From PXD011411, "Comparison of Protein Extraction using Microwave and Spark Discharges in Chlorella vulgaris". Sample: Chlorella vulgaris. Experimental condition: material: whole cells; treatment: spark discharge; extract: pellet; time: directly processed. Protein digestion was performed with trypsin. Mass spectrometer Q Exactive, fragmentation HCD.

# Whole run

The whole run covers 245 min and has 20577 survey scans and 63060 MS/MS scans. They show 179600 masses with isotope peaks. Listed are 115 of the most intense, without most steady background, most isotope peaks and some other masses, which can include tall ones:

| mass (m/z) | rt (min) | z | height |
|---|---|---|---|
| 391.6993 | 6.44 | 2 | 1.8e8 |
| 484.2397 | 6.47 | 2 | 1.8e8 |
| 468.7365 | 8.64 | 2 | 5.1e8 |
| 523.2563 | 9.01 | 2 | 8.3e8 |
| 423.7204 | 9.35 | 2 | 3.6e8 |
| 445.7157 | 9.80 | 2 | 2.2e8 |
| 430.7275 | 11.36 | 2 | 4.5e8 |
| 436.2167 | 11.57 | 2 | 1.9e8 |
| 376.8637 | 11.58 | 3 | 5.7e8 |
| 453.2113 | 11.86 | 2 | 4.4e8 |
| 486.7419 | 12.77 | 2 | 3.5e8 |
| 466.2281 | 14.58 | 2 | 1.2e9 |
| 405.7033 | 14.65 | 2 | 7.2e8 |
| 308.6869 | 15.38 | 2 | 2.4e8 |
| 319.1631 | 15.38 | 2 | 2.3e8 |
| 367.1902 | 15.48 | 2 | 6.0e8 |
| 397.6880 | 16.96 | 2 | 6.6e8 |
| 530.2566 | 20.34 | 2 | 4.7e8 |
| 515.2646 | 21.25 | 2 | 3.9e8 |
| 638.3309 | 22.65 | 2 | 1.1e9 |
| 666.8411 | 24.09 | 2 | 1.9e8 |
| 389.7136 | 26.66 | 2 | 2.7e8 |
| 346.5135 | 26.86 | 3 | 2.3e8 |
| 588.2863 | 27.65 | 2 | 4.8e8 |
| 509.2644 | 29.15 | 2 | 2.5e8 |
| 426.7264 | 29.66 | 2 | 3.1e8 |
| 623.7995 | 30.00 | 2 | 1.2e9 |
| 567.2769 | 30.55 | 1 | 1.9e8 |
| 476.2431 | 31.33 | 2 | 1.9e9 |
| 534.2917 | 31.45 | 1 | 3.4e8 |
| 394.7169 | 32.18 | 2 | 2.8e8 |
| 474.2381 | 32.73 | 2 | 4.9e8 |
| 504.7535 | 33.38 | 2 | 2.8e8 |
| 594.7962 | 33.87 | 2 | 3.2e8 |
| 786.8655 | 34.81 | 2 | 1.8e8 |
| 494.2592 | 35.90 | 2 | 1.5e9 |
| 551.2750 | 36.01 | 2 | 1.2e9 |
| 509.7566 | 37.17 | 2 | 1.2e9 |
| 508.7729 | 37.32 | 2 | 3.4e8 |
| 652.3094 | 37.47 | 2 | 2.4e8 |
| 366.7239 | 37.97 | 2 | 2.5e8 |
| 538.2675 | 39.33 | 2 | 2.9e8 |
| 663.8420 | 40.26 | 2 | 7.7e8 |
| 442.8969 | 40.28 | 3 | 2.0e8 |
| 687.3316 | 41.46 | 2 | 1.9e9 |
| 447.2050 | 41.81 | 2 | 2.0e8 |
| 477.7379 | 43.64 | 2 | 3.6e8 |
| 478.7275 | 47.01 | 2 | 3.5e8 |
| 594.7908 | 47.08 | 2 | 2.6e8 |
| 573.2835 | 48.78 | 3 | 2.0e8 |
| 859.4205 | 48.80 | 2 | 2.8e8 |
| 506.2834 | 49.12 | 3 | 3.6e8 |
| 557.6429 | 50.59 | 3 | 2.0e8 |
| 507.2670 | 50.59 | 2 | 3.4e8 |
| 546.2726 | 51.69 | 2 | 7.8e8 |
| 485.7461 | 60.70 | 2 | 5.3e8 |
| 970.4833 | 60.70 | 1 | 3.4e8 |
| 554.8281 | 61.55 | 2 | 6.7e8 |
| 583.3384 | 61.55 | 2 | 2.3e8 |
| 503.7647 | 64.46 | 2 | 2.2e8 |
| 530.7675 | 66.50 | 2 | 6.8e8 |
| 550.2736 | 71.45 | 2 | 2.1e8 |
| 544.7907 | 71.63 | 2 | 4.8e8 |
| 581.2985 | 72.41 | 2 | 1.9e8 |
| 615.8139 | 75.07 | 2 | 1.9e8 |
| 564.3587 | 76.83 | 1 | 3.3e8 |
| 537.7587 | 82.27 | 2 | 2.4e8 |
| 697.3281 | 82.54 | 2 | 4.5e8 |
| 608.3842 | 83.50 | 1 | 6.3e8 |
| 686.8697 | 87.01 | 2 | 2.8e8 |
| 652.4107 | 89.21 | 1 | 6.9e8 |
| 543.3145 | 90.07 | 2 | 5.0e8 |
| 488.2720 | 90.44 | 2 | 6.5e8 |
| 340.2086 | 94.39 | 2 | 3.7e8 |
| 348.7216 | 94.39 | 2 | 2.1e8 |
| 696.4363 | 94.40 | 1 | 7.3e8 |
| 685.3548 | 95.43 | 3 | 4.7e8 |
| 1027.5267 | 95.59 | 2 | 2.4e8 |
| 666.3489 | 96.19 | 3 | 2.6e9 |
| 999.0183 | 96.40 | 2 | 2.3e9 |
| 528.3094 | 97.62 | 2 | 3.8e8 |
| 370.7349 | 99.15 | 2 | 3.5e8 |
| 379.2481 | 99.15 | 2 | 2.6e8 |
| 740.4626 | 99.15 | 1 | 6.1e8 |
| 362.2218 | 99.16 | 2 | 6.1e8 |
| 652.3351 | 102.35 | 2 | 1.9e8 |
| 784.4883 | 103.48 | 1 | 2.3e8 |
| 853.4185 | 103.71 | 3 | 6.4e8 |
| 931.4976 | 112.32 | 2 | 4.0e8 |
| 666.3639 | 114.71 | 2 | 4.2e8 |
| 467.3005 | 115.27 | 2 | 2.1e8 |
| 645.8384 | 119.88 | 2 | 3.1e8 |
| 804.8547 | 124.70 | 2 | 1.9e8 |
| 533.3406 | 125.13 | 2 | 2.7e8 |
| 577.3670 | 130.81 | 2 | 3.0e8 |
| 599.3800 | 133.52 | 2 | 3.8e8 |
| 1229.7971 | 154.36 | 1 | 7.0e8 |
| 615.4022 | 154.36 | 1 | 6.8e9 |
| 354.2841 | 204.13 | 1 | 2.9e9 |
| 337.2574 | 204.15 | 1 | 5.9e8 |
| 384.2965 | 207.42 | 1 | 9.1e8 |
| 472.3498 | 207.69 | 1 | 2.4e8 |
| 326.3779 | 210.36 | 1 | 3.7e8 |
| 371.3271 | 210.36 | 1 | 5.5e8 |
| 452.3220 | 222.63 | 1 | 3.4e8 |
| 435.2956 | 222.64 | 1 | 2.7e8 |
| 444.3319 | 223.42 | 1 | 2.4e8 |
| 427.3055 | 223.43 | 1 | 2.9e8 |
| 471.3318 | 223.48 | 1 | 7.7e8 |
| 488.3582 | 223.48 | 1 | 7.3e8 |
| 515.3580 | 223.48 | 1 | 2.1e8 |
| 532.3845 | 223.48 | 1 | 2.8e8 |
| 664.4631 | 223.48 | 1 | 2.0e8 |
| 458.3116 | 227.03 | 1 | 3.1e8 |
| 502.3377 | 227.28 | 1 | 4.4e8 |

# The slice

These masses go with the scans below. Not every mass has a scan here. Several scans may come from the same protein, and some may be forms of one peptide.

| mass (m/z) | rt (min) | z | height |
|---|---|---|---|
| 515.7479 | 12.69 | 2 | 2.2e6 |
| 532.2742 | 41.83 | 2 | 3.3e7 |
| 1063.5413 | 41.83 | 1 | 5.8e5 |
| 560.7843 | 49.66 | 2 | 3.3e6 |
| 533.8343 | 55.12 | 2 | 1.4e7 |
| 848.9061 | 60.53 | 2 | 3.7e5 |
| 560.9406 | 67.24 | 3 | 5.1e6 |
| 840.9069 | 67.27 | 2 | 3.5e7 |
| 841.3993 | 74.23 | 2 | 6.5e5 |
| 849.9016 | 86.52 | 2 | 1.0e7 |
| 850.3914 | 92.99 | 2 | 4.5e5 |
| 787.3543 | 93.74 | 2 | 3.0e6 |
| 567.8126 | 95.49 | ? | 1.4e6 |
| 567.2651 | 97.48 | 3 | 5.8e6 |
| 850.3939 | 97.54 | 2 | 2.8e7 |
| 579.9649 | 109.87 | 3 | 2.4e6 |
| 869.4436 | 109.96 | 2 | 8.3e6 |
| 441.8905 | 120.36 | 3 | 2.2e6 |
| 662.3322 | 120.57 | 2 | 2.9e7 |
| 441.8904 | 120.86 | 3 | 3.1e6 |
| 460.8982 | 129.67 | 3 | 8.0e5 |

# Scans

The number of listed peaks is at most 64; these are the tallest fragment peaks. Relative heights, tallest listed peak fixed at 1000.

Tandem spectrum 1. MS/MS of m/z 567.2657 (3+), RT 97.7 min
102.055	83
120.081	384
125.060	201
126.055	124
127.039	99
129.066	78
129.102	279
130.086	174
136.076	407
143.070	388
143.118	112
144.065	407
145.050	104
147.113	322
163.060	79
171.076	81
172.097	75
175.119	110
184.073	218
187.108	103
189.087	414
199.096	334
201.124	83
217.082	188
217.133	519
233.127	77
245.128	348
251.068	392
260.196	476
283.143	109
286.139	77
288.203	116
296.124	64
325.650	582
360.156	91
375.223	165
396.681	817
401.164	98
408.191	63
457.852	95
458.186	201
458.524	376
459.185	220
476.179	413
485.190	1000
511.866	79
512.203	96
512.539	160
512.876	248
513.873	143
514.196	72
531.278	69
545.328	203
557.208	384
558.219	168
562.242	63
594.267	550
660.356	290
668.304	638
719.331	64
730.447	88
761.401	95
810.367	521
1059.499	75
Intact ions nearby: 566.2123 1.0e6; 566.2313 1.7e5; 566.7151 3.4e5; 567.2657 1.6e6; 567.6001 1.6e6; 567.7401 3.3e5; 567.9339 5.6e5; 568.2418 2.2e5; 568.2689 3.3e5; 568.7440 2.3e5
Call: DTPFYGGSNTN(deam)GIDIK, probability 90%
Protein: Uncharacterized protein (D9Q98_002274, A0A9D4TWJ1)
Peaks accounted for: imm(F) = 120.081; y1-H2O = 129.102; y1-NH3 = 130.086; imm(Y) = 136.076; y1 = 147.113; a2 = 189.087; b2 = 217.082; y2 = 260.196; a3 = 286.139; b3-H2O = 296.124; y3 = 375.223; int(N(deam)GID) = 401.164; int(PFY) = 408.191; y5 = 545.328; y6 = 660.356; y7 = 761.401; y11-NH3 = 1059.499

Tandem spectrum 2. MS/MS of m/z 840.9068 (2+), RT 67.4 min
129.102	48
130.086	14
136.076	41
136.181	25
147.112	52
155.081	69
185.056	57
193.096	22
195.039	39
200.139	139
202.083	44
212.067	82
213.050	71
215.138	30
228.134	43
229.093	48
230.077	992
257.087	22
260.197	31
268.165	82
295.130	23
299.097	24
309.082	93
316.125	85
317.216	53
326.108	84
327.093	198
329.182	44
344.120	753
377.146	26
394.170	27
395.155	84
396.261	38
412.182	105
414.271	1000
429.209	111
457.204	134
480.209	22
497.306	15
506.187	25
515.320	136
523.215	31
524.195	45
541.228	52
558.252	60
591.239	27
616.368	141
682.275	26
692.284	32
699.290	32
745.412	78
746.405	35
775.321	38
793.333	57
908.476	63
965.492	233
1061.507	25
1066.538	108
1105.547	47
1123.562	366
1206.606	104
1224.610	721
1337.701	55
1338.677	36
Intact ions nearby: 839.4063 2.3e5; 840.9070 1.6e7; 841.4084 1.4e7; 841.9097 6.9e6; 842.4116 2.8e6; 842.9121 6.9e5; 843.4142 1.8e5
Call: DNNITGTGYETTPGLK, probability 99%
Protein: Uncharacterized protein (D9Q98_002274, A0A9D4TWJ1)
Peaks accounted for: y1-H2O = 129.102; y1-NH3 = 130.086; imm(Y) = 136.076; y1 = 147.112; int(PG) = 155.081; int(NI-CO) = 200.139; a2 = 202.083; b2-H2O = 212.067; b2-NH3 = 213.050; int(IT) = 215.138; int(NI) = 228.134; int(NN) = 229.093; b2 = 230.077; y2 = 260.197; int(PGL) = 268.165; a3 = 316.125; y3 = 317.216; b3-H2O = 326.108; b3-NH3 = 327.093; int(NIT) = 329.182; b3 = 344.120; y4-H2O = 396.261; y4 = 414.271; a4 = 429.209; b4 = 457.204; y5-H2O = 497.306; y5 = 515.320; b5-NH3 = 541.228; b5 = 558.252; y6 = 616.368; b7-NH3 = 699.290; y7 = 745.412; y8 = 908.476; y9 = 965.492; y10 = 1066.538; y11-H2O = 1105.547; y11 = 1123.562; y12-H2O = 1206.606; y12 = 1224.610; y13 = 1337.701

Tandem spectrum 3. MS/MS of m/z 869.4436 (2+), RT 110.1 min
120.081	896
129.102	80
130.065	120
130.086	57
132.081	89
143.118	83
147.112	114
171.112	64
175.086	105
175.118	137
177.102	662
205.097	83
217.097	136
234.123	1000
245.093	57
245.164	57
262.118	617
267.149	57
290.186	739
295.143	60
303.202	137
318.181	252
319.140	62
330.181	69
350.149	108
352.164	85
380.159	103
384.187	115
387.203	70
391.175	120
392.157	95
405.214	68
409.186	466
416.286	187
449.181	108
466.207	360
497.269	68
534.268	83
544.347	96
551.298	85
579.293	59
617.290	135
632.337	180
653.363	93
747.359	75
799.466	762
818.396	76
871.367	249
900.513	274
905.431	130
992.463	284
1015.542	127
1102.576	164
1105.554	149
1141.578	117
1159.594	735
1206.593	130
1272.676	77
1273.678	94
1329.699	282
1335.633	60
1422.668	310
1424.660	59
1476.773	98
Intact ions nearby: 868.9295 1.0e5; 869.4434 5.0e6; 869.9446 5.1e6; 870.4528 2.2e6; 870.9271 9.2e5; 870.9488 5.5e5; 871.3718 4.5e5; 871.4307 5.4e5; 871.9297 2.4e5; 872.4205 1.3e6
Call: NFFGIGSDTPGTQLGVK, probability 99%
Protein: Uncharacterized protein (D9Q98_002274, A0A9D4TWJ1)
Peaks accounted for: imm(F) = 120.081; y1-H2O = 129.102; y1-NH3 = 130.086; int(GI-CO) = 143.118; y1 = 147.112; int(GI) = 171.112; int(FG-CO) = 177.102; int(FG) = 205.097; a2 = 234.123; b2-NH3 = 245.093; b2 = 262.118; int(FF-CO) = 267.149; int(FF) = 295.143; y3 = 303.202; int(FGI) = 318.181; int(FFG) = 352.164; int(PGTQ) = 384.187; b3-H2O = 391.175; b3-NH3 = 392.157; b3 = 409.186; y4 = 416.286; b4-NH3 = 449.181; b4 = 466.207; int(PGTQL) = 497.269; y5 = 544.347; a5 = 551.298; b5 = 579.293; y8 = 799.466; y9 = 900.513; y10 = 1015.542; y11 = 1102.576; y12-H2O = 1141.578; y12 = 1159.594; y13 = 1272.676; y13 iso1 = 1273.678; y14 = 1329.699; y15 = 1476.773

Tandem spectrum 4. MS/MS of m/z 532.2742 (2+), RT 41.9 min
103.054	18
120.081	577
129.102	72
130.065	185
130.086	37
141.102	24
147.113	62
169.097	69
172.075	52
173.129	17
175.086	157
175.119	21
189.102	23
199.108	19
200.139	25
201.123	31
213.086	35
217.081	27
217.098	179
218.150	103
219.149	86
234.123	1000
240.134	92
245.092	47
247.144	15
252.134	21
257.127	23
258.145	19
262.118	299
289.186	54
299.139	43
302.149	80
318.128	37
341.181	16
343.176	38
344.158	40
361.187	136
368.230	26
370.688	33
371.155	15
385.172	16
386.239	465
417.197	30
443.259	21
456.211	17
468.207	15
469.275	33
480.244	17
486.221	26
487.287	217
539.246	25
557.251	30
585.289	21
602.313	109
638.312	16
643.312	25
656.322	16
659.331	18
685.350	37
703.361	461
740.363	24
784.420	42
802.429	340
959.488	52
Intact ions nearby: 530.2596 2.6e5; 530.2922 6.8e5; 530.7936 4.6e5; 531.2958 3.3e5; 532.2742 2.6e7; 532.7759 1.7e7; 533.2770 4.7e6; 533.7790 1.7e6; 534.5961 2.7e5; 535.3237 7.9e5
Call: NFVTDTPAAK, probability 99%
Protein: Uncharacterized protein (D9Q98_002274, A0A9D4TWJ1)
Peaks accounted for: imm(F) = 120.081; y1-H2O = 129.102; y1-NH3 = 130.086; int(PA-CO) = 141.102; y1 = 147.113; int(PA) = 169.097; int(TP) = 199.108; y2-H2O = 200.139; y2-NH3 = 201.123; int(TD) = 217.081; y2 = 218.150; int(FV-CO) = 219.149; a2 = 234.123; int(PAA) = 240.134; b2-NH3 = 245.092; int(FV) = 247.144; b2 = 262.118; y3 = 289.186; int(TDT) = 318.128; int(TPAA) = 341.181; b3-H2O = 343.176; b3-NH3 = 344.158; b3 = 361.187; y4-H2O = 368.230; int(DTPA) = 385.172; y4 = 386.239; int(VTDT) = 417.197; y5-H2O = 469.275; y5 = 487.287; y6-NH3 = 585.289; y6 = 602.313; y7-H2O = 685.350; y7 = 703.361; y8-H2O = 784.420; y8 = 802.429

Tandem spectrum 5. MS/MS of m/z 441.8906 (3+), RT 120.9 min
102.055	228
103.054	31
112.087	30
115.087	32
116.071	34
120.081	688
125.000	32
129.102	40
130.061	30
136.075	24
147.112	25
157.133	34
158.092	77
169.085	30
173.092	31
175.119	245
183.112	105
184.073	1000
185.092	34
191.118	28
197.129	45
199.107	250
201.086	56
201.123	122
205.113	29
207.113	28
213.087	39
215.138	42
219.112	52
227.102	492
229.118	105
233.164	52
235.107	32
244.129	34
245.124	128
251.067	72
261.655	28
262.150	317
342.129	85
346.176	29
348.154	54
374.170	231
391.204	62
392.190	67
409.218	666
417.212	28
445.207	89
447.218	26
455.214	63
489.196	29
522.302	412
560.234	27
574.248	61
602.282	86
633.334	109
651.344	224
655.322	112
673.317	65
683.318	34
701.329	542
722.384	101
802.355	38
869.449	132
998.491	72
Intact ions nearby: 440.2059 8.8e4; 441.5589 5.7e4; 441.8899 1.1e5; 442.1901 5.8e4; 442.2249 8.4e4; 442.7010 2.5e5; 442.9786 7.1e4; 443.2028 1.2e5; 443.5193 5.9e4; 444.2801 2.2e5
Call: LDPEFAELFSR, probability 99%
Protein: Uncharacterized protein (D9Q98_002274, A0A9D4TWJ1)
Peaks accounted for: imm(E) = 102.055; imm(R-NH3) = 112.087; imm(F) = 120.081; y1-NH3 = 158.092; int(AE-CO) = 173.092; y1 = 175.119; int(DP-CO) = 185.092; int(FA-CO) = 191.118; int(PE-CO) = 199.107; int(AE) = 201.086; a2 = 201.123; y3(2+) = 205.113; int(FS-CO) = 207.113; int(DP) = 213.087; int(FA) = 219.112; int(PE) = 227.102; b2 = 229.118; int(FS) = 235.107; y2-NH3 = 245.124; y4(2+) = 261.655; y2 = 262.150; int(DPE) = 342.129; int(EFA) = 348.154; int(PEF) = 374.170; y3-H2O = 391.204; y3-NH3 = 392.190; y3 = 409.218; int(PEFA) = 445.207; b4 = 455.214; int(DPEF) = 489.196; y4 = 522.302; int(PEFAE) = 574.248; b5 = 602.282; y5-H2O = 633.334; y5 = 651.344; b6 = 673.317; y6 = 722.384; b7 = 802.355; y7 = 869.449; y8 = 998.491

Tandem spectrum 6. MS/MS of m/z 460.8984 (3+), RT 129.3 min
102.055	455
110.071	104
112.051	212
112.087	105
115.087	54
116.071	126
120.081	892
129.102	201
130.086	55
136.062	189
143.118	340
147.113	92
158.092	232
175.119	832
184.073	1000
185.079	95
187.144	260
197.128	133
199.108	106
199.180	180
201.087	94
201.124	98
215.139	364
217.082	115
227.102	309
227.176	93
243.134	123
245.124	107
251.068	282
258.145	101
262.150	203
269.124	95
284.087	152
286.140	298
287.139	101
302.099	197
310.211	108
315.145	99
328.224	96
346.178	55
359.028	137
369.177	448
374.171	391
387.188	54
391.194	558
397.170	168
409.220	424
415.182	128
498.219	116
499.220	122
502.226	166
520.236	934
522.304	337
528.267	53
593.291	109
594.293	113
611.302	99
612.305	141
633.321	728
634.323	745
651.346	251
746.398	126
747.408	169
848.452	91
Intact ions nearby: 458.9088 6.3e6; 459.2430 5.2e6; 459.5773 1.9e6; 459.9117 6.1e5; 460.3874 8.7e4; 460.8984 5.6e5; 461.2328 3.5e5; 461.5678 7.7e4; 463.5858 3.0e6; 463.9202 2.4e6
Relative to scan 5, the neutral mass is about 57.02 Da heavier. Shared peaks include that scan's y1, y2, y3, y4 and y5. Shifted by that mass: that scan's b2 to 286.140.
Call: (cam)-LDPEFAELFSR, probability 65% or LD(cam)PEFAELFSR, probability 10%
The fragments leave the site open.
Protein: Uncharacterized protein (D9Q98_002274, A0A9D4TWJ1), if the peptide is right
Fragments explained for the leading candidate: imm(E) = 102.055; imm(R-NH3) = 112.087; imm(F) = 120.081; a1 = 143.118; y1-NH3 = 158.092; y1 = 175.119; y2-NH3 = 245.124; a2 = 258.145; y2 = 262.150; b2 = 286.140; int(PEF) = 374.171; y3 = 409.220; y4 = 522.304; y5-NH3 = 634.323; y5 = 651.346

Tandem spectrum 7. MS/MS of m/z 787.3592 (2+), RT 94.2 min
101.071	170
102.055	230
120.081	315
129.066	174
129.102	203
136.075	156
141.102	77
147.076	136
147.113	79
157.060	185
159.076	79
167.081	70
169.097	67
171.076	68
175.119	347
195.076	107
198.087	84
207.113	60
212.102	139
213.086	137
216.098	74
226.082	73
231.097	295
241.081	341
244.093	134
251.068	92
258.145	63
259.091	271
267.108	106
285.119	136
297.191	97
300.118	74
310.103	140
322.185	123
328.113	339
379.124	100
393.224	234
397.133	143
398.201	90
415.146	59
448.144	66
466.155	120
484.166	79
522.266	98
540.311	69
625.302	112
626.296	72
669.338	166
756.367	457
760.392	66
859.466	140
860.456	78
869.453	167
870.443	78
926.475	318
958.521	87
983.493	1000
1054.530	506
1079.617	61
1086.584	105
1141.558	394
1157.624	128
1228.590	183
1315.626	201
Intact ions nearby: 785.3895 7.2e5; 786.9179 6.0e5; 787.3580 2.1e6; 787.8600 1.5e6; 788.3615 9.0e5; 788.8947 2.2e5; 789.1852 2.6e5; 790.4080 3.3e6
Call: EESSSAGGLSFEAFR, probability 99%
Protein: Uncharacterized protein (D9Q98_002274, A0A9D4TWJ1)
Peaks accounted for: int(AG-CO) = 101.071; a1 = 102.055; imm(F) = 120.081; int(AG) = 129.066; int(SA) = 159.076; y1 = 175.119; int(SAG-H2O) = 198.087; int(SAG) = 216.098; a2 = 231.097; b2-H2O = 241.081; int(GLS) = 258.145; b2 = 259.091; y2 = 322.185; b3-H2O = 328.113; y3 = 393.224; b4-H2O = 415.146; y4 = 522.266; y5 = 669.338; y6 = 756.367; y7 = 869.453; y8 = 926.475; y9 = 983.493; y10 = 1054.530; y11 = 1141.558; y12 = 1228.590; y13 = 1315.626

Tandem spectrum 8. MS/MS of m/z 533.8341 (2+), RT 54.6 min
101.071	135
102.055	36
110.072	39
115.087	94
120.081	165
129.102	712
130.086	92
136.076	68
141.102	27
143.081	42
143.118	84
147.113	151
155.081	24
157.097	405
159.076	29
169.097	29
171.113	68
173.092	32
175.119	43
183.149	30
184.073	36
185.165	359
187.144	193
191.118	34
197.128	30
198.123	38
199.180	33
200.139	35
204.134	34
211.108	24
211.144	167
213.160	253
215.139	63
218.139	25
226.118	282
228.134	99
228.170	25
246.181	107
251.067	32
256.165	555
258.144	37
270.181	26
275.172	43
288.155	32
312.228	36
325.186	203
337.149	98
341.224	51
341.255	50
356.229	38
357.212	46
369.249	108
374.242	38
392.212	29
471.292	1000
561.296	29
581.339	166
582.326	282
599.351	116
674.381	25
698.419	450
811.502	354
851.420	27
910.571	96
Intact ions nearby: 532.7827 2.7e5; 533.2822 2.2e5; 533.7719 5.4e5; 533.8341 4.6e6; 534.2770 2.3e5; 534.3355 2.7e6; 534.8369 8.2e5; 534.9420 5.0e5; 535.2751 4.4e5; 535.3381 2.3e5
Call: GVVLVQPQVK, probability 99%
Protein: Uncharacterized protein (D9Q98_002274, A0A9D4TWJ1)
Peaks accounted for: imm(Q) = 101.071; a2 = 129.102; y1-NH3 = 130.086; y1 = 147.113; b2 = 157.097; int(VL-CO) = 185.165; int(QP-CO) = 198.123; int(VQ-CO) = 200.139; int(VL) = 213.160; int(QP) = 226.118; int(VQ) = 228.134; a3 = 228.170; y2 = 246.181; b3 = 256.165; int(VVL) = 312.228; int(VQP) = 325.186; a4 = 341.255; y3-H2O = 356.229; y3-NH3 = 357.212; b4 = 369.249; y3 = 374.242; y4 = 471.292; y5-NH3 = 582.326; y5 = 599.351; y6 = 698.419; y7 = 811.502; y8 = 910.571

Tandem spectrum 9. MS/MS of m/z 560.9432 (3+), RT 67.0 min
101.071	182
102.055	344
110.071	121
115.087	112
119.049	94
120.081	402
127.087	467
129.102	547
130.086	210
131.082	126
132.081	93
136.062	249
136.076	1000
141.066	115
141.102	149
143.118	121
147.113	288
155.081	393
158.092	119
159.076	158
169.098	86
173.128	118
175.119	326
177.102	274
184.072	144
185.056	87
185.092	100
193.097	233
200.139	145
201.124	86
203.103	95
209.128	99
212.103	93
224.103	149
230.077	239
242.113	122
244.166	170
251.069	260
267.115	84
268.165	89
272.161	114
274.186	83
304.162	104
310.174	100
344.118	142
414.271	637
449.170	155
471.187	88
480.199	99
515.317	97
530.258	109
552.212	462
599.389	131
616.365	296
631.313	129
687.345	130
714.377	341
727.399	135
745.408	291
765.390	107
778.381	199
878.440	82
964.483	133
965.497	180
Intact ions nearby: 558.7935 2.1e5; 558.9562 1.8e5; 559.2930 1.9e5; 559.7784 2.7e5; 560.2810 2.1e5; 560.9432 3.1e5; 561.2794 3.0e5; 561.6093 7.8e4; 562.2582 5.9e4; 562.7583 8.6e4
The same neutral mass as scan 2, in a different charge state and at about the same time. The peaks in common include scan 2's b2, b3, y1, y4, y5, y6, y7 and y9.
Call: DNNITGTGYETTPGLK, probability 99%
Protein: Uncharacterized protein (D9Q98_002274, A0A9D4TWJ1)
Peaks accounted for: imm(E) = 102.055; y1-H2O = 129.102; y1-NH3 = 130.086; imm(Y) = 136.076; y1 = 147.113; b2 = 230.077; int(PGL) = 268.165; int(ITG) = 272.161; b3 = 344.118; y4 = 414.271; y5 = 515.317; y6 = 616.365; y7-H2O = 727.399; y7 = 745.408; y9 = 965.497

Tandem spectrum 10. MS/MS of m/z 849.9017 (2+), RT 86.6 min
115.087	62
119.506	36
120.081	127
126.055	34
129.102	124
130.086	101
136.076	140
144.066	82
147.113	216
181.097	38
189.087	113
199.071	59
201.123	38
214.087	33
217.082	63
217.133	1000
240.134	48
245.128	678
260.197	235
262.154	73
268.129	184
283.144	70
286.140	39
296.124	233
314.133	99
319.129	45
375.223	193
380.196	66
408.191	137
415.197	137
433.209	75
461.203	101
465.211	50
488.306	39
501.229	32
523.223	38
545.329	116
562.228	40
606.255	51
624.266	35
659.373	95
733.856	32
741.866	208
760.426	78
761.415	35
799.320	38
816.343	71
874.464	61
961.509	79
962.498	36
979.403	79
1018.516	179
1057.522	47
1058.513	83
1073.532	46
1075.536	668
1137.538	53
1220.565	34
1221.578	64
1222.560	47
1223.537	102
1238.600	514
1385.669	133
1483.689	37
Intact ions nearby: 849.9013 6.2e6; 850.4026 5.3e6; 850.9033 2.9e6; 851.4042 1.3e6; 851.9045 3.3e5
Against scan 1, the neutral mass is about 0.99 Da lighter. The peaks in common include scan 1's b2, y1, y2, y3 and y5. Shifted by that mass: that scan's y6 to 659.373, y7 to 760.426.
Call: DTPFYGGSNTNGIDIK, probability 99%
Protein: Uncharacterized protein (D9Q98_002274, A0A9D4TWJ1)
Peaks accounted for: imm(F) = 120.081; y1-H2O = 129.102; y1-NH3 = 130.086; imm(Y) = 136.076; y1 = 147.113; a2 = 189.087; b2-H2O = 199.071; b2 = 217.082; int(PF-CO) = 217.133; int(PF) = 245.128; y2 = 260.197; a3 = 286.140; b3-H2O = 296.124; b3 = 314.133; y3 = 375.223; int(PFY) = 408.191; a4 = 433.209; b4 = 461.203; int(PFYG) = 465.211; y4 = 488.306; y5 = 545.329; b5-H2O = 606.255; b5 = 624.266; y6 = 659.373; y14(2+) = 741.866; y7 = 760.426; y8 = 874.464; y10 = 1018.516; y11-H2O = 1057.522; y11-NH3 = 1058.513; y11 = 1075.536; y12-NH3 = 1221.578; y12 = 1238.600; y13 = 1385.669

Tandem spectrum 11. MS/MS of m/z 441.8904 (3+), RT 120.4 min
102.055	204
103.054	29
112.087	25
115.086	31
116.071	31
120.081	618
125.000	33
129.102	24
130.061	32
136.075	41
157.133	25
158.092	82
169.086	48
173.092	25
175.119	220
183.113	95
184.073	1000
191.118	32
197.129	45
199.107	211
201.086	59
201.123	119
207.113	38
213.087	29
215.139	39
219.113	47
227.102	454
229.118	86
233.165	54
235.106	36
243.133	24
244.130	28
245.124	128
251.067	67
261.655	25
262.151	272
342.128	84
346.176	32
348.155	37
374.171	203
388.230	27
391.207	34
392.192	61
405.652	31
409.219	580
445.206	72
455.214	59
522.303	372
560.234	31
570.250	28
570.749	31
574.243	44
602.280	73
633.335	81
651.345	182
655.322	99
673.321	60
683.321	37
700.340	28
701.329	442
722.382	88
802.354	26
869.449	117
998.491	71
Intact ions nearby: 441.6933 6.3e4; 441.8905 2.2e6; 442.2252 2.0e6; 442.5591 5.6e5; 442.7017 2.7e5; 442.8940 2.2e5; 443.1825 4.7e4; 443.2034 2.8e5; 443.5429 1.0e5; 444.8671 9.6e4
The same precursor as scan 5. Shared peaks include scan 5's y2, y3, y4, y4(2+), y5, y6, y7 and y8.
Call: LDPEFAELFSR, probability 99%
Protein: Uncharacterized protein (D9Q98_002274, A0A9D4TWJ1)
Peaks accounted for: imm(E) = 102.055; imm(R-NH3) = 112.087; imm(F) = 120.081; y1-NH3 = 158.092; int(AE-CO) = 173.092; y1 = 175.119; int(FA-CO) = 191.118; int(PE-CO) = 199.107; int(AE) = 201.086; a2 = 201.123; int(FS-CO) = 207.113; int(DP) = 213.087; int(EL-CO) = 215.139; int(FA) = 219.113; int(PE) = 227.102; b2 = 229.118; int(FS) = 235.106; int(EL) = 243.133; y2-NH3 = 245.124; y4(2+) = 261.655; y2 = 262.151; int(DPE) = 342.128; int(EFA) = 348.155; int(PEF) = 374.171; y3-H2O = 391.207; y3-NH3 = 392.192; y3 = 409.219; int(PEFA) = 445.206; b4 = 455.214; y4 = 522.303; b5 = 602.280; y5-H2O = 633.335; y5 = 651.345; b6 = 673.321; y6 = 722.382; b7 = 802.354; y7 = 869.449; y8 = 998.491

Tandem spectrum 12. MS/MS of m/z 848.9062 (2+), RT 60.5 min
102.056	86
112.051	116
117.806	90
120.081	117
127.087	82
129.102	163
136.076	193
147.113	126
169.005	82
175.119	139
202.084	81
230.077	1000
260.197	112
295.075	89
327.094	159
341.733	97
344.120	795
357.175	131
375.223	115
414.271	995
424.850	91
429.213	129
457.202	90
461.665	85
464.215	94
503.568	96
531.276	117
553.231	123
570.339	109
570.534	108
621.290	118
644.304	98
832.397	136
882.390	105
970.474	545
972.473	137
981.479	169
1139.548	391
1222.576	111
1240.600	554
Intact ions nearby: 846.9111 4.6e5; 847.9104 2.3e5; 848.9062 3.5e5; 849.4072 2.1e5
Call: no reliable match

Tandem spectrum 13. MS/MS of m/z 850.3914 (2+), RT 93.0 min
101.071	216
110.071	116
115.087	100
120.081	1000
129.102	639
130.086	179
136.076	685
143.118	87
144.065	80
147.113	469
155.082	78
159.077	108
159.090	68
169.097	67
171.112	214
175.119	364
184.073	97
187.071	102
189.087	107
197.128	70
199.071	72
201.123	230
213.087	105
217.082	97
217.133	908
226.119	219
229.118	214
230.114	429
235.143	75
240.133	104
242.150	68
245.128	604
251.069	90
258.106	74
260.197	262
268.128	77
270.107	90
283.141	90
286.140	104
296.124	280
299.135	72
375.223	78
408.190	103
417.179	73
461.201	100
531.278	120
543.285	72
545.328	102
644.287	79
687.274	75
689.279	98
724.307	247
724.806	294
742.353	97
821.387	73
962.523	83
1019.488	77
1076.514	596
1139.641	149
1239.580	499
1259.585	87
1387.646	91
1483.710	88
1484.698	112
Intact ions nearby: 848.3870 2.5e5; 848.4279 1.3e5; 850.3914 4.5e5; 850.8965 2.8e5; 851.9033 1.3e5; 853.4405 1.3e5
Same neutral mass as scan 1, in a different charge state, but 5 min earlier. Shared peaks include that scan's b2, y1, y2, y3 and y5.
Call: DTPFYGGSNTN(deam)GIDIK, probability 80% or DTPFYGGSN(deam)TNGIDIK, probability 15%
The fragments leave the site open.
Protein: Uncharacterized protein (D9Q98_002274, A0A9D4TWJ1)
Fragments explained for the leading candidate: imm(F) = 120.081; y1-H2O = 129.102; y1-NH3 = 130.086; imm(Y) = 136.076; y1 = 147.113; a2 = 189.087; b2-H2O = 199.071; b2 = 217.082; y2 = 260.197; a3 = 286.140; b3-H2O = 296.124; y3 = 375.223; int(PFY) = 408.190; b4 = 461.201; y5 = 545.328; y14(2+) = 742.353; y10 = 1019.488; y11 = 1076.514; y12 = 1239.580; y14 = 1483.710

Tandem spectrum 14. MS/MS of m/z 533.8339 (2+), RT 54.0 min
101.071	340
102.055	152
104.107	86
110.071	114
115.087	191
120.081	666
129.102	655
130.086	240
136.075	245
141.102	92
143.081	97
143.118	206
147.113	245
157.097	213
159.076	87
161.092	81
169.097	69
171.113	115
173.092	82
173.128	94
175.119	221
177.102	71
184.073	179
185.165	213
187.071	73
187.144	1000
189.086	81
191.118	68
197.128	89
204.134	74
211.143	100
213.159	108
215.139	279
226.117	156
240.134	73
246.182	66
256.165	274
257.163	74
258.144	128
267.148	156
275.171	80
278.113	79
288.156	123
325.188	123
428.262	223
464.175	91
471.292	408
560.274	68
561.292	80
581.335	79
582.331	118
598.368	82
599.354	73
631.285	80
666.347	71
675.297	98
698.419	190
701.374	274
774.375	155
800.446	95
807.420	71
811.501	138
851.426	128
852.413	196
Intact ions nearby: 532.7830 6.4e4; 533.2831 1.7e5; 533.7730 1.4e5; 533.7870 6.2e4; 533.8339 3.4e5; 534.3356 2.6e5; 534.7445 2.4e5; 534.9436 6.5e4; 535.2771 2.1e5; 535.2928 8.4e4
Same precursor as scan 8. Shared peaks include scan 8's b2, b3, y1, y2, y4, y5, y6 and y7.
Call: GVVLVQPQVK, probability 99%
Protein: Uncharacterized protein (D9Q98_002274, A0A9D4TWJ1)
Peaks accounted for: imm(Q) = 101.071; a2 = 129.102; y1-NH3 = 130.086; y1 = 147.113; b2 = 157.097; y2 = 246.182; b3 = 256.165; int(VQP) = 325.188; y4 = 471.292; y5 = 599.354; y6 = 698.419; y7 = 811.501

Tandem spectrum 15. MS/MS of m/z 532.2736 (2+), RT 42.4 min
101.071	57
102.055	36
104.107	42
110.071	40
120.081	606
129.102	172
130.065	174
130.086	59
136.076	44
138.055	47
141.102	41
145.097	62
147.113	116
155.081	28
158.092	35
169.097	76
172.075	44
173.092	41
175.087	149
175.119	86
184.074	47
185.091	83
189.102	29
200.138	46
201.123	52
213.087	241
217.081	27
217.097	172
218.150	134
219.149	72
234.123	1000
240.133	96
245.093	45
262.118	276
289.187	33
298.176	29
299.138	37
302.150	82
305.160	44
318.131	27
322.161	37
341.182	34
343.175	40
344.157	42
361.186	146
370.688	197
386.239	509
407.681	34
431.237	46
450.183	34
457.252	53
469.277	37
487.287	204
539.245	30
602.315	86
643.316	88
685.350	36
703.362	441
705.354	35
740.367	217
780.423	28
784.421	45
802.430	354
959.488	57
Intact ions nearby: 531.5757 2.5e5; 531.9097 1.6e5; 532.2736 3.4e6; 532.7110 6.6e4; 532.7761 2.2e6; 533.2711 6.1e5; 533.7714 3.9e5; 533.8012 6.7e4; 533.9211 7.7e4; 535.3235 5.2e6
The same precursor as scan 4. Shared peaks include that scan's y1, y2, y3, y4, y5, y6, y7 and y8.
Call: NFVTDTPAAK, probability 99%
Protein: Uncharacterized protein (D9Q98_002274, A0A9D4TWJ1)
Peaks accounted for: imm(F) = 120.081; y1-H2O = 129.102; y1-NH3 = 130.086; int(PA-CO) = 141.102; y1 = 147.113; int(PA) = 169.097; y2-H2O = 200.138; y2-NH3 = 201.123; int(TD) = 217.081; y2 = 218.150; a2 = 234.123; int(PAA) = 240.133; b2-NH3 = 245.093; b2 = 262.118; y3 = 289.187; int(TDT) = 318.131; int(TPAA) = 341.182; b3-H2O = 343.175; b3-NH3 = 344.157; b3 = 361.186; y4 = 386.239; y5-H2O = 469.277; y5 = 487.287; y6 = 602.315; y7-H2O = 685.350; y7 = 703.362; y8-H2O = 784.421; y8 = 802.430

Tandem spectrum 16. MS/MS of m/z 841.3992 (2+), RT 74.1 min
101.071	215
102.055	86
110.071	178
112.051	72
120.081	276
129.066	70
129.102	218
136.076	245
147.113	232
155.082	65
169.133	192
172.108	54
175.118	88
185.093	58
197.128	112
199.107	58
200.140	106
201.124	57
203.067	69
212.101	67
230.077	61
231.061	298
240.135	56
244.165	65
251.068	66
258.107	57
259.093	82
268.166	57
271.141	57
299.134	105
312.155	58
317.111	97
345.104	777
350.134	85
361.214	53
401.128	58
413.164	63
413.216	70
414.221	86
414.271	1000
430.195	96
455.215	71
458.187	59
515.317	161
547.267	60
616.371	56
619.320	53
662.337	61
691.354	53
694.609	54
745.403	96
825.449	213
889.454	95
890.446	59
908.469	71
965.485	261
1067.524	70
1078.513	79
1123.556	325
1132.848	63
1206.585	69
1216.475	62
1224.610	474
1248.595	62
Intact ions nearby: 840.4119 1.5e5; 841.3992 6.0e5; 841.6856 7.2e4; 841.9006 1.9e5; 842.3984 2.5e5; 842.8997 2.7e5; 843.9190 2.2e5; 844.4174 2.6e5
Compared with scan 9, the neutral mass is about 0.98 Da heavier. Shared peaks include scan 9's y1, y4, y5, y6, y7 and y9.
Call: DN(deam)NITGTGYETTPGLK, probability 80% or DNN(deam)ITGTGYETTPGLK, probability 15%
The fragments leave the site open.
Protein: Uncharacterized protein (D9Q98_002274, A0A9D4TWJ1)
Fragments explained for the leading candidate: imm(E) = 102.055; y1-H2O = 129.102; imm(Y) = 136.076; y1 = 147.113; int(PG) = 155.082; int(TP) = 199.107; a2 = 203.067; int(N(deam)N) = 230.077; b2 = 231.061; int(PGL) = 268.166; a3 = 317.111; b3 = 345.104; int(GYE) = 350.134; y4 = 414.271; a4 = 430.195; b4 = 458.187; y5 = 515.317; y6 = 616.371; y7 = 745.403; y8 = 908.469; y9 = 965.485; y11 = 1123.556; y12-H2O = 1206.585; y12 = 1224.610

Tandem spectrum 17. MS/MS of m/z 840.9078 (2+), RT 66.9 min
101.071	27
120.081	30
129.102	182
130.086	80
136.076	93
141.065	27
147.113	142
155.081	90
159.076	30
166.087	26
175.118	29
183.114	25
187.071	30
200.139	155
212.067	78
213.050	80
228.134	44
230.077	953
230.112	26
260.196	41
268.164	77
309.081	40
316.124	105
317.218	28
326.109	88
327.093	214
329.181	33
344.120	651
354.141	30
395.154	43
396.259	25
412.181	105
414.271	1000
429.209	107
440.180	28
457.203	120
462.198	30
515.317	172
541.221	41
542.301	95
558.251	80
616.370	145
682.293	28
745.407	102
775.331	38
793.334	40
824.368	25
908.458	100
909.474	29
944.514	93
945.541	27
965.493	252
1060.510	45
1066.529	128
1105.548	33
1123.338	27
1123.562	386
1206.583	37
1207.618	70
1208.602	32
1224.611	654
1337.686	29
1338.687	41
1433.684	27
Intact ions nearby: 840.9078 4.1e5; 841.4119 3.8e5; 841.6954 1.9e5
The same precursor as scan 2. The peaks in common include scan 2's y5, y6, y7, y9, y10, y11, y12 and y13.
Call: DNNITGTGYETTPGLK, probability 99%
Protein: Uncharacterized protein (D9Q98_002274, A0A9D4TWJ1)
Peaks accounted for: y1-H2O = 129.102; y1-NH3 = 130.086; imm(Y) = 136.076; int(TG-H2O) = 141.065; y1 = 147.113; int(PG) = 155.081; int(TG) = 159.076; int(NI-CO) = 200.139; b2-H2O = 212.067; b2-NH3 = 213.050; int(NI) = 228.134; b2 = 230.077; y2 = 260.196; int(PGL) = 268.164; a3 = 316.124; y3 = 317.218; b3-H2O = 326.109; b3-NH3 = 327.093; int(NIT) = 329.181; b3 = 344.120; y4-H2O = 396.259; y4 = 414.271; a4 = 429.209; b4-NH3 = 440.180; b4 = 457.203; y5 = 515.317; b5-NH3 = 541.221; b5 = 558.251; y6 = 616.370; y7 = 745.407; y9 = 965.493; y10 = 1066.529; y11-H2O = 1105.548; y11 = 1123.562; y12 = 1224.611; y13 = 1337.686; y13 iso1 = 1338.687

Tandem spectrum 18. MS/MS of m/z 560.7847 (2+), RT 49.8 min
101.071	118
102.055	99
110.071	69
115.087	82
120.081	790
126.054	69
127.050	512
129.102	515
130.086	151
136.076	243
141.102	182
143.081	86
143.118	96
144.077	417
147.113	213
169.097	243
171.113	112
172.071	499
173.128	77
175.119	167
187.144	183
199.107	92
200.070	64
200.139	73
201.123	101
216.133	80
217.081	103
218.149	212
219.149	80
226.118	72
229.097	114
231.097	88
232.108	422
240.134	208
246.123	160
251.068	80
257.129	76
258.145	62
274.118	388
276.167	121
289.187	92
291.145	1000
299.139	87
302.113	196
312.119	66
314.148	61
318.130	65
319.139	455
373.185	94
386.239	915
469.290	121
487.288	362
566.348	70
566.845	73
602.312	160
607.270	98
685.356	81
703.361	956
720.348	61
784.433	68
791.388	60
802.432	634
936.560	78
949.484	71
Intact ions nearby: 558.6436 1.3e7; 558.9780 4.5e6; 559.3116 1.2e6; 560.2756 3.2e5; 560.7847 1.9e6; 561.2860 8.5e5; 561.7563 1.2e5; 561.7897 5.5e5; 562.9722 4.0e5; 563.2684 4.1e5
Compared with scan 4, this peptide measures about 57.02 Da heavier. The peaks in common include that scan's y1, y2, y3, y4, y5, y6, y7 and y8. Shifted by that mass: scan 4's b2 to 319.139.
Call: (cam)-NFVTDTPAAK, probability 85%
Protein: Uncharacterized protein (D9Q98_002274, A0A9D4TWJ1)
Peaks accounted for: int(AA-CO) = 115.087; imm(F) = 120.081; y1-H2O = 129.102; y1-NH3 = 130.086; int(PA-CO) = 141.102; int(AA) = 143.081; a1 = 144.077; y1 = 147.113; int(PA) = 169.097; int(TP-CO) = 171.113; b1 = 172.071; int(TP) = 199.107; y2-H2O = 200.139; y2-NH3 = 201.123; int(TD) = 217.081; y2 = 218.149; int(PAA) = 240.134; y3 = 289.187; a2 = 291.145; b2-NH3 = 302.113; int(TDT) = 318.130; b2 = 319.139; y4 = 386.239; y5 = 487.288; y6 = 602.312; y7-H2O = 685.356; y7 = 703.361; y8 = 802.432

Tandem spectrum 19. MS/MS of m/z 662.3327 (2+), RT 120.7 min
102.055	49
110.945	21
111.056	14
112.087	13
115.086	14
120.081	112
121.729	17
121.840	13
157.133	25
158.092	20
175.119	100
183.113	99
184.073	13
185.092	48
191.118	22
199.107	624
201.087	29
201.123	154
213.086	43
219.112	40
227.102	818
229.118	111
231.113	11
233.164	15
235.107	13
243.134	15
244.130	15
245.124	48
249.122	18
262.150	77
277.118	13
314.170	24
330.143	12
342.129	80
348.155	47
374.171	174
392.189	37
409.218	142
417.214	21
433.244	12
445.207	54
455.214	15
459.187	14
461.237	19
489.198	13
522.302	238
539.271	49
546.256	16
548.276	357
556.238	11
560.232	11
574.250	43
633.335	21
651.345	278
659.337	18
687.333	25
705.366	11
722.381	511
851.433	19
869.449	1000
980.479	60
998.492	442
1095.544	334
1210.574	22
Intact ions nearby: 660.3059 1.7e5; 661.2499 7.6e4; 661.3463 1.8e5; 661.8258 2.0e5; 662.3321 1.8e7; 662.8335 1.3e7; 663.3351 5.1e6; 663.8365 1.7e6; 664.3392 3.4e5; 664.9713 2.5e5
Same neutral mass as scan 5, in a different charge state and at about the same time. The peaks in common include scan 5's y1, y2, y3, y4, y5, y6, y7 and y8.
Call: LDPEFAELFSR, probability 99%
Protein: Uncharacterized protein (D9Q98_002274, A0A9D4TWJ1)
Peaks accounted for: imm(E) = 102.055; imm(R-NH3) = 112.087; imm(F) = 120.081; y1-NH3 = 158.092; y1 = 175.119; int(DP-CO) = 185.092; int(FA-CO) = 191.118; int(PE-CO) = 199.107; int(AE) = 201.087; a2 = 201.123; int(DP) = 213.086; int(FA) = 219.112; int(PE) = 227.102; b2 = 229.118; int(FS) = 235.107; int(EL) = 243.134; y2-NH3 = 245.124; int(EF-CO) = 249.122; y2 = 262.150; int(EF) = 277.118; int(AEL) = 314.170; int(EFA-H2O) = 330.143; int(DPE) = 342.129; int(EFA) = 348.155; int(PEF) = 374.171; y3-NH3 = 392.189; y3 = 409.218; int(PEFA) = 445.207; b4 = 455.214; int(FAEL) = 461.237; int(DPEF) = 489.198; y4 = 522.302; y9-H2O(2+) = 539.271; y9(2+) = 548.276; int(PEFAE) = 574.250; y5-H2O = 633.335; y5 = 651.345; int(PEFAEL) = 687.333; y6 = 722.381; y7-H2O = 851.433; y7 = 869.449; y8-H2O = 980.479; y8 = 998.492; y9 = 1095.544; y10 = 1210.574

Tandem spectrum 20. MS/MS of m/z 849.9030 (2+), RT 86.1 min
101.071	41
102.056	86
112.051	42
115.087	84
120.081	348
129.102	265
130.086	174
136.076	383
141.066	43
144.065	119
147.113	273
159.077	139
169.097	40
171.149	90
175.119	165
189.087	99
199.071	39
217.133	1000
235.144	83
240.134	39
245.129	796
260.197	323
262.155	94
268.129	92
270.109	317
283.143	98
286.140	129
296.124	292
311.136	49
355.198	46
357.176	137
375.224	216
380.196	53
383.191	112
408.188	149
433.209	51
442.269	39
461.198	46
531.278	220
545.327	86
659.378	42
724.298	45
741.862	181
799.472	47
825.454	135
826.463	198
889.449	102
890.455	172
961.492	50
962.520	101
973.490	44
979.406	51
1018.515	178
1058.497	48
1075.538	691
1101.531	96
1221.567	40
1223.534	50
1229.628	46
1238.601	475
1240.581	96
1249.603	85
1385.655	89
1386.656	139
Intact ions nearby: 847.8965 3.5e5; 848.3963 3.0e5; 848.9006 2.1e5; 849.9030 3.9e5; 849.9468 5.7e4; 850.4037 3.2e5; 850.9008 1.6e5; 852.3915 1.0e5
The same precursor as scan 10. The peaks in common include that scan's y3, y5, y6, y10, y11, y12, y13 and y14(2+).
Call: DTPFYGGSNTNGIDIK, probability 99%
Protein: Uncharacterized protein (D9Q98_002274, A0A9D4TWJ1)
Peaks accounted for: imm(F) = 120.081; y1-H2O = 129.102; y1-NH3 = 130.086; imm(Y) = 136.076; y1 = 147.113; a2 = 189.087; b2-H2O = 199.071; int(PF-CO) = 217.133; int(PF) = 245.129; y2 = 260.197; int(FY-CO) = 283.143; a3 = 286.140; b3-H2O = 296.124; int(FY) = 311.136; y3 = 375.224; int(PFY) = 408.188; a4 = 433.209; b4 = 461.198; y5 = 545.327; y6 = 659.378; y14(2+) = 741.862; y9 = 961.492; y10 = 1018.515; y11-NH3 = 1058.497; y11 = 1075.538; y12-NH3 = 1221.567; y12 = 1238.601; y13 = 1385.655; y13 iso1 = 1386.656

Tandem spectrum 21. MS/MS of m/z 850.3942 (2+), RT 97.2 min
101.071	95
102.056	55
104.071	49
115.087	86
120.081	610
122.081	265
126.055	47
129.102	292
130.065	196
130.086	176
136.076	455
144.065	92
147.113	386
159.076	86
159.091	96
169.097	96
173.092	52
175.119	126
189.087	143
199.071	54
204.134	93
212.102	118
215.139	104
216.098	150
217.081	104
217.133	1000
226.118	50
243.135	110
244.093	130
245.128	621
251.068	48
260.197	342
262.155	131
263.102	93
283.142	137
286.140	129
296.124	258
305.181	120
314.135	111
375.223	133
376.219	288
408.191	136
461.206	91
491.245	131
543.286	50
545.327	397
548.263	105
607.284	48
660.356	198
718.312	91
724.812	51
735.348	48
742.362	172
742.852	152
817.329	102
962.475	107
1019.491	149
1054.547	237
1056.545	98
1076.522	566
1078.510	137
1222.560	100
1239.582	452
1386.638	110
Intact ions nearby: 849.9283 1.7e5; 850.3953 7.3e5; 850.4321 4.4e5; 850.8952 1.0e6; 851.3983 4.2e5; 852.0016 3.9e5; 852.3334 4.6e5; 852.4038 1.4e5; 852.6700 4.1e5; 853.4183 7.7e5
Same neutral mass as scan 1, in a different charge state. Shared peaks include that scan's b2, y1, y2, y3, y5 and y6.
Call: DTPFYGGSNTN(deam)GIDIK, probability 99%
Protein: Uncharacterized protein (D9Q98_002274, A0A9D4TWJ1)
Peaks accounted for: imm(F) = 120.081; y1-H2O = 129.102; y1-NH3 = 130.086; imm(Y) = 136.076; y1 = 147.113; a2 = 189.087; b2-H2O = 199.071; int(NT) = 216.098; b2 = 217.081; int(PF-CO) = 217.133; int(PF) = 245.128; y2 = 260.197; a3 = 286.140; b3-H2O = 296.124; b3 = 314.135; y3 = 375.223; int(PFY) = 408.191; b4 = 461.206; y5 = 545.327; y6 = 660.356; y14(2+) = 742.362; y9 = 962.475; y10 = 1019.491; y11 = 1076.522; y12-NH3 = 1222.560; y12 = 1239.582; y13 = 1386.638

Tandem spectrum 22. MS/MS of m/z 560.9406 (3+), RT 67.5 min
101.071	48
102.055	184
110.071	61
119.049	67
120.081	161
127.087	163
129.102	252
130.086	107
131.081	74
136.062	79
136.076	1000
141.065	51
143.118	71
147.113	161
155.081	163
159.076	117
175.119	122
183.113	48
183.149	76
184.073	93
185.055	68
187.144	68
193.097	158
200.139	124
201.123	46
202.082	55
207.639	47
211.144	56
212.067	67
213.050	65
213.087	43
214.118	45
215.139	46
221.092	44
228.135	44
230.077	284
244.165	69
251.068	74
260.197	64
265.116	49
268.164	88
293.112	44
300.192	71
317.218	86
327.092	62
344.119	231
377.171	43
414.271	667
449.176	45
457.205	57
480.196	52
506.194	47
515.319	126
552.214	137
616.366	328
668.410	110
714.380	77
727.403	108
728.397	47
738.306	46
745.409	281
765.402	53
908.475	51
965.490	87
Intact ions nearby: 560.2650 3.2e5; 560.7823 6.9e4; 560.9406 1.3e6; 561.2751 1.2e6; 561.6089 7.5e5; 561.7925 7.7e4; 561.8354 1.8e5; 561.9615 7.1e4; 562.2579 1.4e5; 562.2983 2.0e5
Same neutral mass as scan 2, at another charge and at about the same time. Shared peaks include scan 2's y2, y3, y4, y5, y6, y7, y8 and y9.
Call: DNNITGTGYETTPGLK, probability 99%
Protein: Uncharacterized protein (D9Q98_002274, A0A9D4TWJ1)
Peaks accounted for: imm(E) = 102.055; int(PG-CO) = 127.087; y1-H2O = 129.102; y1-NH3 = 130.086; int(TG-CO) = 131.081; imm(Y) = 136.076; int(TG-H2O) = 141.065; y1 = 147.113; int(PG) = 155.081; int(TG) = 159.076; int(IT-CO) = 187.144; int(GY-CO) = 193.097; int(NI-CO) = 200.139; a2 = 202.082; y4(2+) = 207.639; b2-H2O = 212.067; b2-NH3 = 213.050; int(IT) = 215.139; int(GY) = 221.092; int(NI) = 228.135; b2 = 230.077; y2 = 260.197; int(YE-CO) = 265.116; int(PGL) = 268.164; int(YE) = 293.112; y3-NH3 = 300.192; y3 = 317.218; b3-NH3 = 327.092; b3 = 344.119; y4 = 414.271; b4 = 457.205; y5 = 515.319; y6 = 616.366; y7-H2O = 727.403; y7 = 745.409; y8 = 908.475; y9 = 965.490

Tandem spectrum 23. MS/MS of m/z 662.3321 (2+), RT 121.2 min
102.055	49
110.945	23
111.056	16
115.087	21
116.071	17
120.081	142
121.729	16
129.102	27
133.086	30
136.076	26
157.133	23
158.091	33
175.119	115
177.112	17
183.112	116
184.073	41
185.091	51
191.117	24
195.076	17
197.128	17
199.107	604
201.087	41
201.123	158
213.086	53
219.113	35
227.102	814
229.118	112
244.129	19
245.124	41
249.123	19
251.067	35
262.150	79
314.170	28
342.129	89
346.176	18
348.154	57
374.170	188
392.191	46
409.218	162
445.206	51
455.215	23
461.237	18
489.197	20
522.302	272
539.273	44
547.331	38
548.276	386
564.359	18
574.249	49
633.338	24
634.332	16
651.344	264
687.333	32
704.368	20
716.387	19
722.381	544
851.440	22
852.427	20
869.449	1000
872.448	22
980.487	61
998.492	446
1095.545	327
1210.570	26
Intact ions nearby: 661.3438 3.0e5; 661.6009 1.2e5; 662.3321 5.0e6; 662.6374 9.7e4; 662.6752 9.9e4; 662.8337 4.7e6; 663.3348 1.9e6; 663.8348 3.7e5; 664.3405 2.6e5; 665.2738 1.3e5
The same neutral mass as scan 11, at another charge. Recurring here: scan 11's y1, y2, y3, y4, y5, y6, y7 and y8.
Call: LDPEFAELFSR, probability 99%
Protein: Uncharacterized protein (D9Q98_002274, A0A9D4TWJ1)
Peaks accounted for: imm(E) = 102.055; imm(F) = 120.081; y1-NH3 = 158.091; y1 = 175.119; int(DP-CO) = 185.091; int(FA-CO) = 191.117; int(PE-CO) = 199.107; int(AE) = 201.087; a2 = 201.123; int(DP) = 213.086; int(FA) = 219.113; int(PE) = 227.102; b2 = 229.118; y2-NH3 = 245.124; y2 = 262.150; int(AEL) = 314.170; int(DPE) = 342.129; int(EFA) = 348.154; int(PEF) = 374.170; y3-NH3 = 392.191; y3 = 409.218; int(PEFA) = 445.206; b4 = 455.215; int(FAEL) = 461.237; int(DPEF) = 489.197; y4 = 522.302; y9-H2O(2+) = 539.273; y9(2+) = 548.276; int(PEFAE) = 574.249; y5-H2O = 633.338; y5 = 651.344; int(PEFAEL) = 687.333; y6-H2O = 704.368; y6 = 722.381; y7-H2O = 851.440; y7-NH3 = 852.427; y7 = 869.449; y8-H2O = 980.487; y8 = 998.492; y9 = 1095.545; y10 = 1210.570

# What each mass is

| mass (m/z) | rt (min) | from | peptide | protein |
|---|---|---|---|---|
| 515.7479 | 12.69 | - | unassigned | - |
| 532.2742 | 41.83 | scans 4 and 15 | NFVTDTPAAK | Uncharacterized protein (A0A9D4TWJ1) |
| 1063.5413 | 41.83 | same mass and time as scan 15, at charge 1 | NFVTDTPAAK | Uncharacterized protein (A0A9D4TWJ1) |
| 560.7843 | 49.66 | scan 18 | (cam)-NFVTDTPAAK | Uncharacterized protein (A0A9D4TWJ1) |
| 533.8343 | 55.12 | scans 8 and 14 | GVVLVQPQVK | Uncharacterized protein (A0A9D4TWJ1) |
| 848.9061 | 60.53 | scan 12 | unassigned | - |
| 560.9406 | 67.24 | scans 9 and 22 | DNNITGTGYETTPGLK | Uncharacterized protein (A0A9D4TWJ1) |
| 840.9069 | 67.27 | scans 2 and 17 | DNNITGTGYETTPGLK | Uncharacterized protein (A0A9D4TWJ1) |
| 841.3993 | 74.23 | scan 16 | DN(deam)NITGTGYETTPGLK (site uncertain) | Uncharacterized protein (A0A9D4TWJ1) |
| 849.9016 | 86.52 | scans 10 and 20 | DTPFYGGSNTNGIDIK | Uncharacterized protein (A0A9D4TWJ1) |
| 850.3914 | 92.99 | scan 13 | DTPFYGGSNTN(deam)GIDIK (site uncertain) | Uncharacterized protein (A0A9D4TWJ1) |
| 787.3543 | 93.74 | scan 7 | EESSSAGGLSFEAFR | Uncharacterized protein (A0A9D4TWJ1) |
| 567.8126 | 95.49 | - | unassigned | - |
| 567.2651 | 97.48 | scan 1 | DTPFYGGSNTN(deam)GIDIK | Uncharacterized protein (A0A9D4TWJ1) |
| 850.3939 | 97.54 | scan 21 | DTPFYGGSNTN(deam)GIDIK | Uncharacterized protein (A0A9D4TWJ1) |
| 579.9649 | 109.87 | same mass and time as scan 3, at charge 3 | NFFGIGSDTPGTQLGVK | Uncharacterized protein (A0A9D4TWJ1) |
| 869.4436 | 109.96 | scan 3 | NFFGIGSDTPGTQLGVK | Uncharacterized protein (A0A9D4TWJ1) |
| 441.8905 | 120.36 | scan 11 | LDPEFAELFSR | Uncharacterized protein (A0A9D4TWJ1) |
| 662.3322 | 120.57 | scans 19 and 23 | LDPEFAELFSR | Uncharacterized protein (A0A9D4TWJ1) |
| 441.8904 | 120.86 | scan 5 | LDPEFAELFSR | Uncharacterized protein (A0A9D4TWJ1) |
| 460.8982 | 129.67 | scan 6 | (cam)-LDPEFAELFSR (uncertain) | Uncharacterized protein (A0A9D4TWJ1), if the peptide is right |

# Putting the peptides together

- Scans 1, 2, 3, 4, 5, 7, 8, 9, 10, 11, 13, 14, 15, 16, 17, 18, 19, 20, 21, 22 and 23: 7 peptides of Uncharacterized protein (D9Q98_002274, A0A9D4TWJ1). These scans cover residues 67-86, 103-117, 138-148, 154-185 and 206-222 of its 247 residues. Scan 6 may belong here too.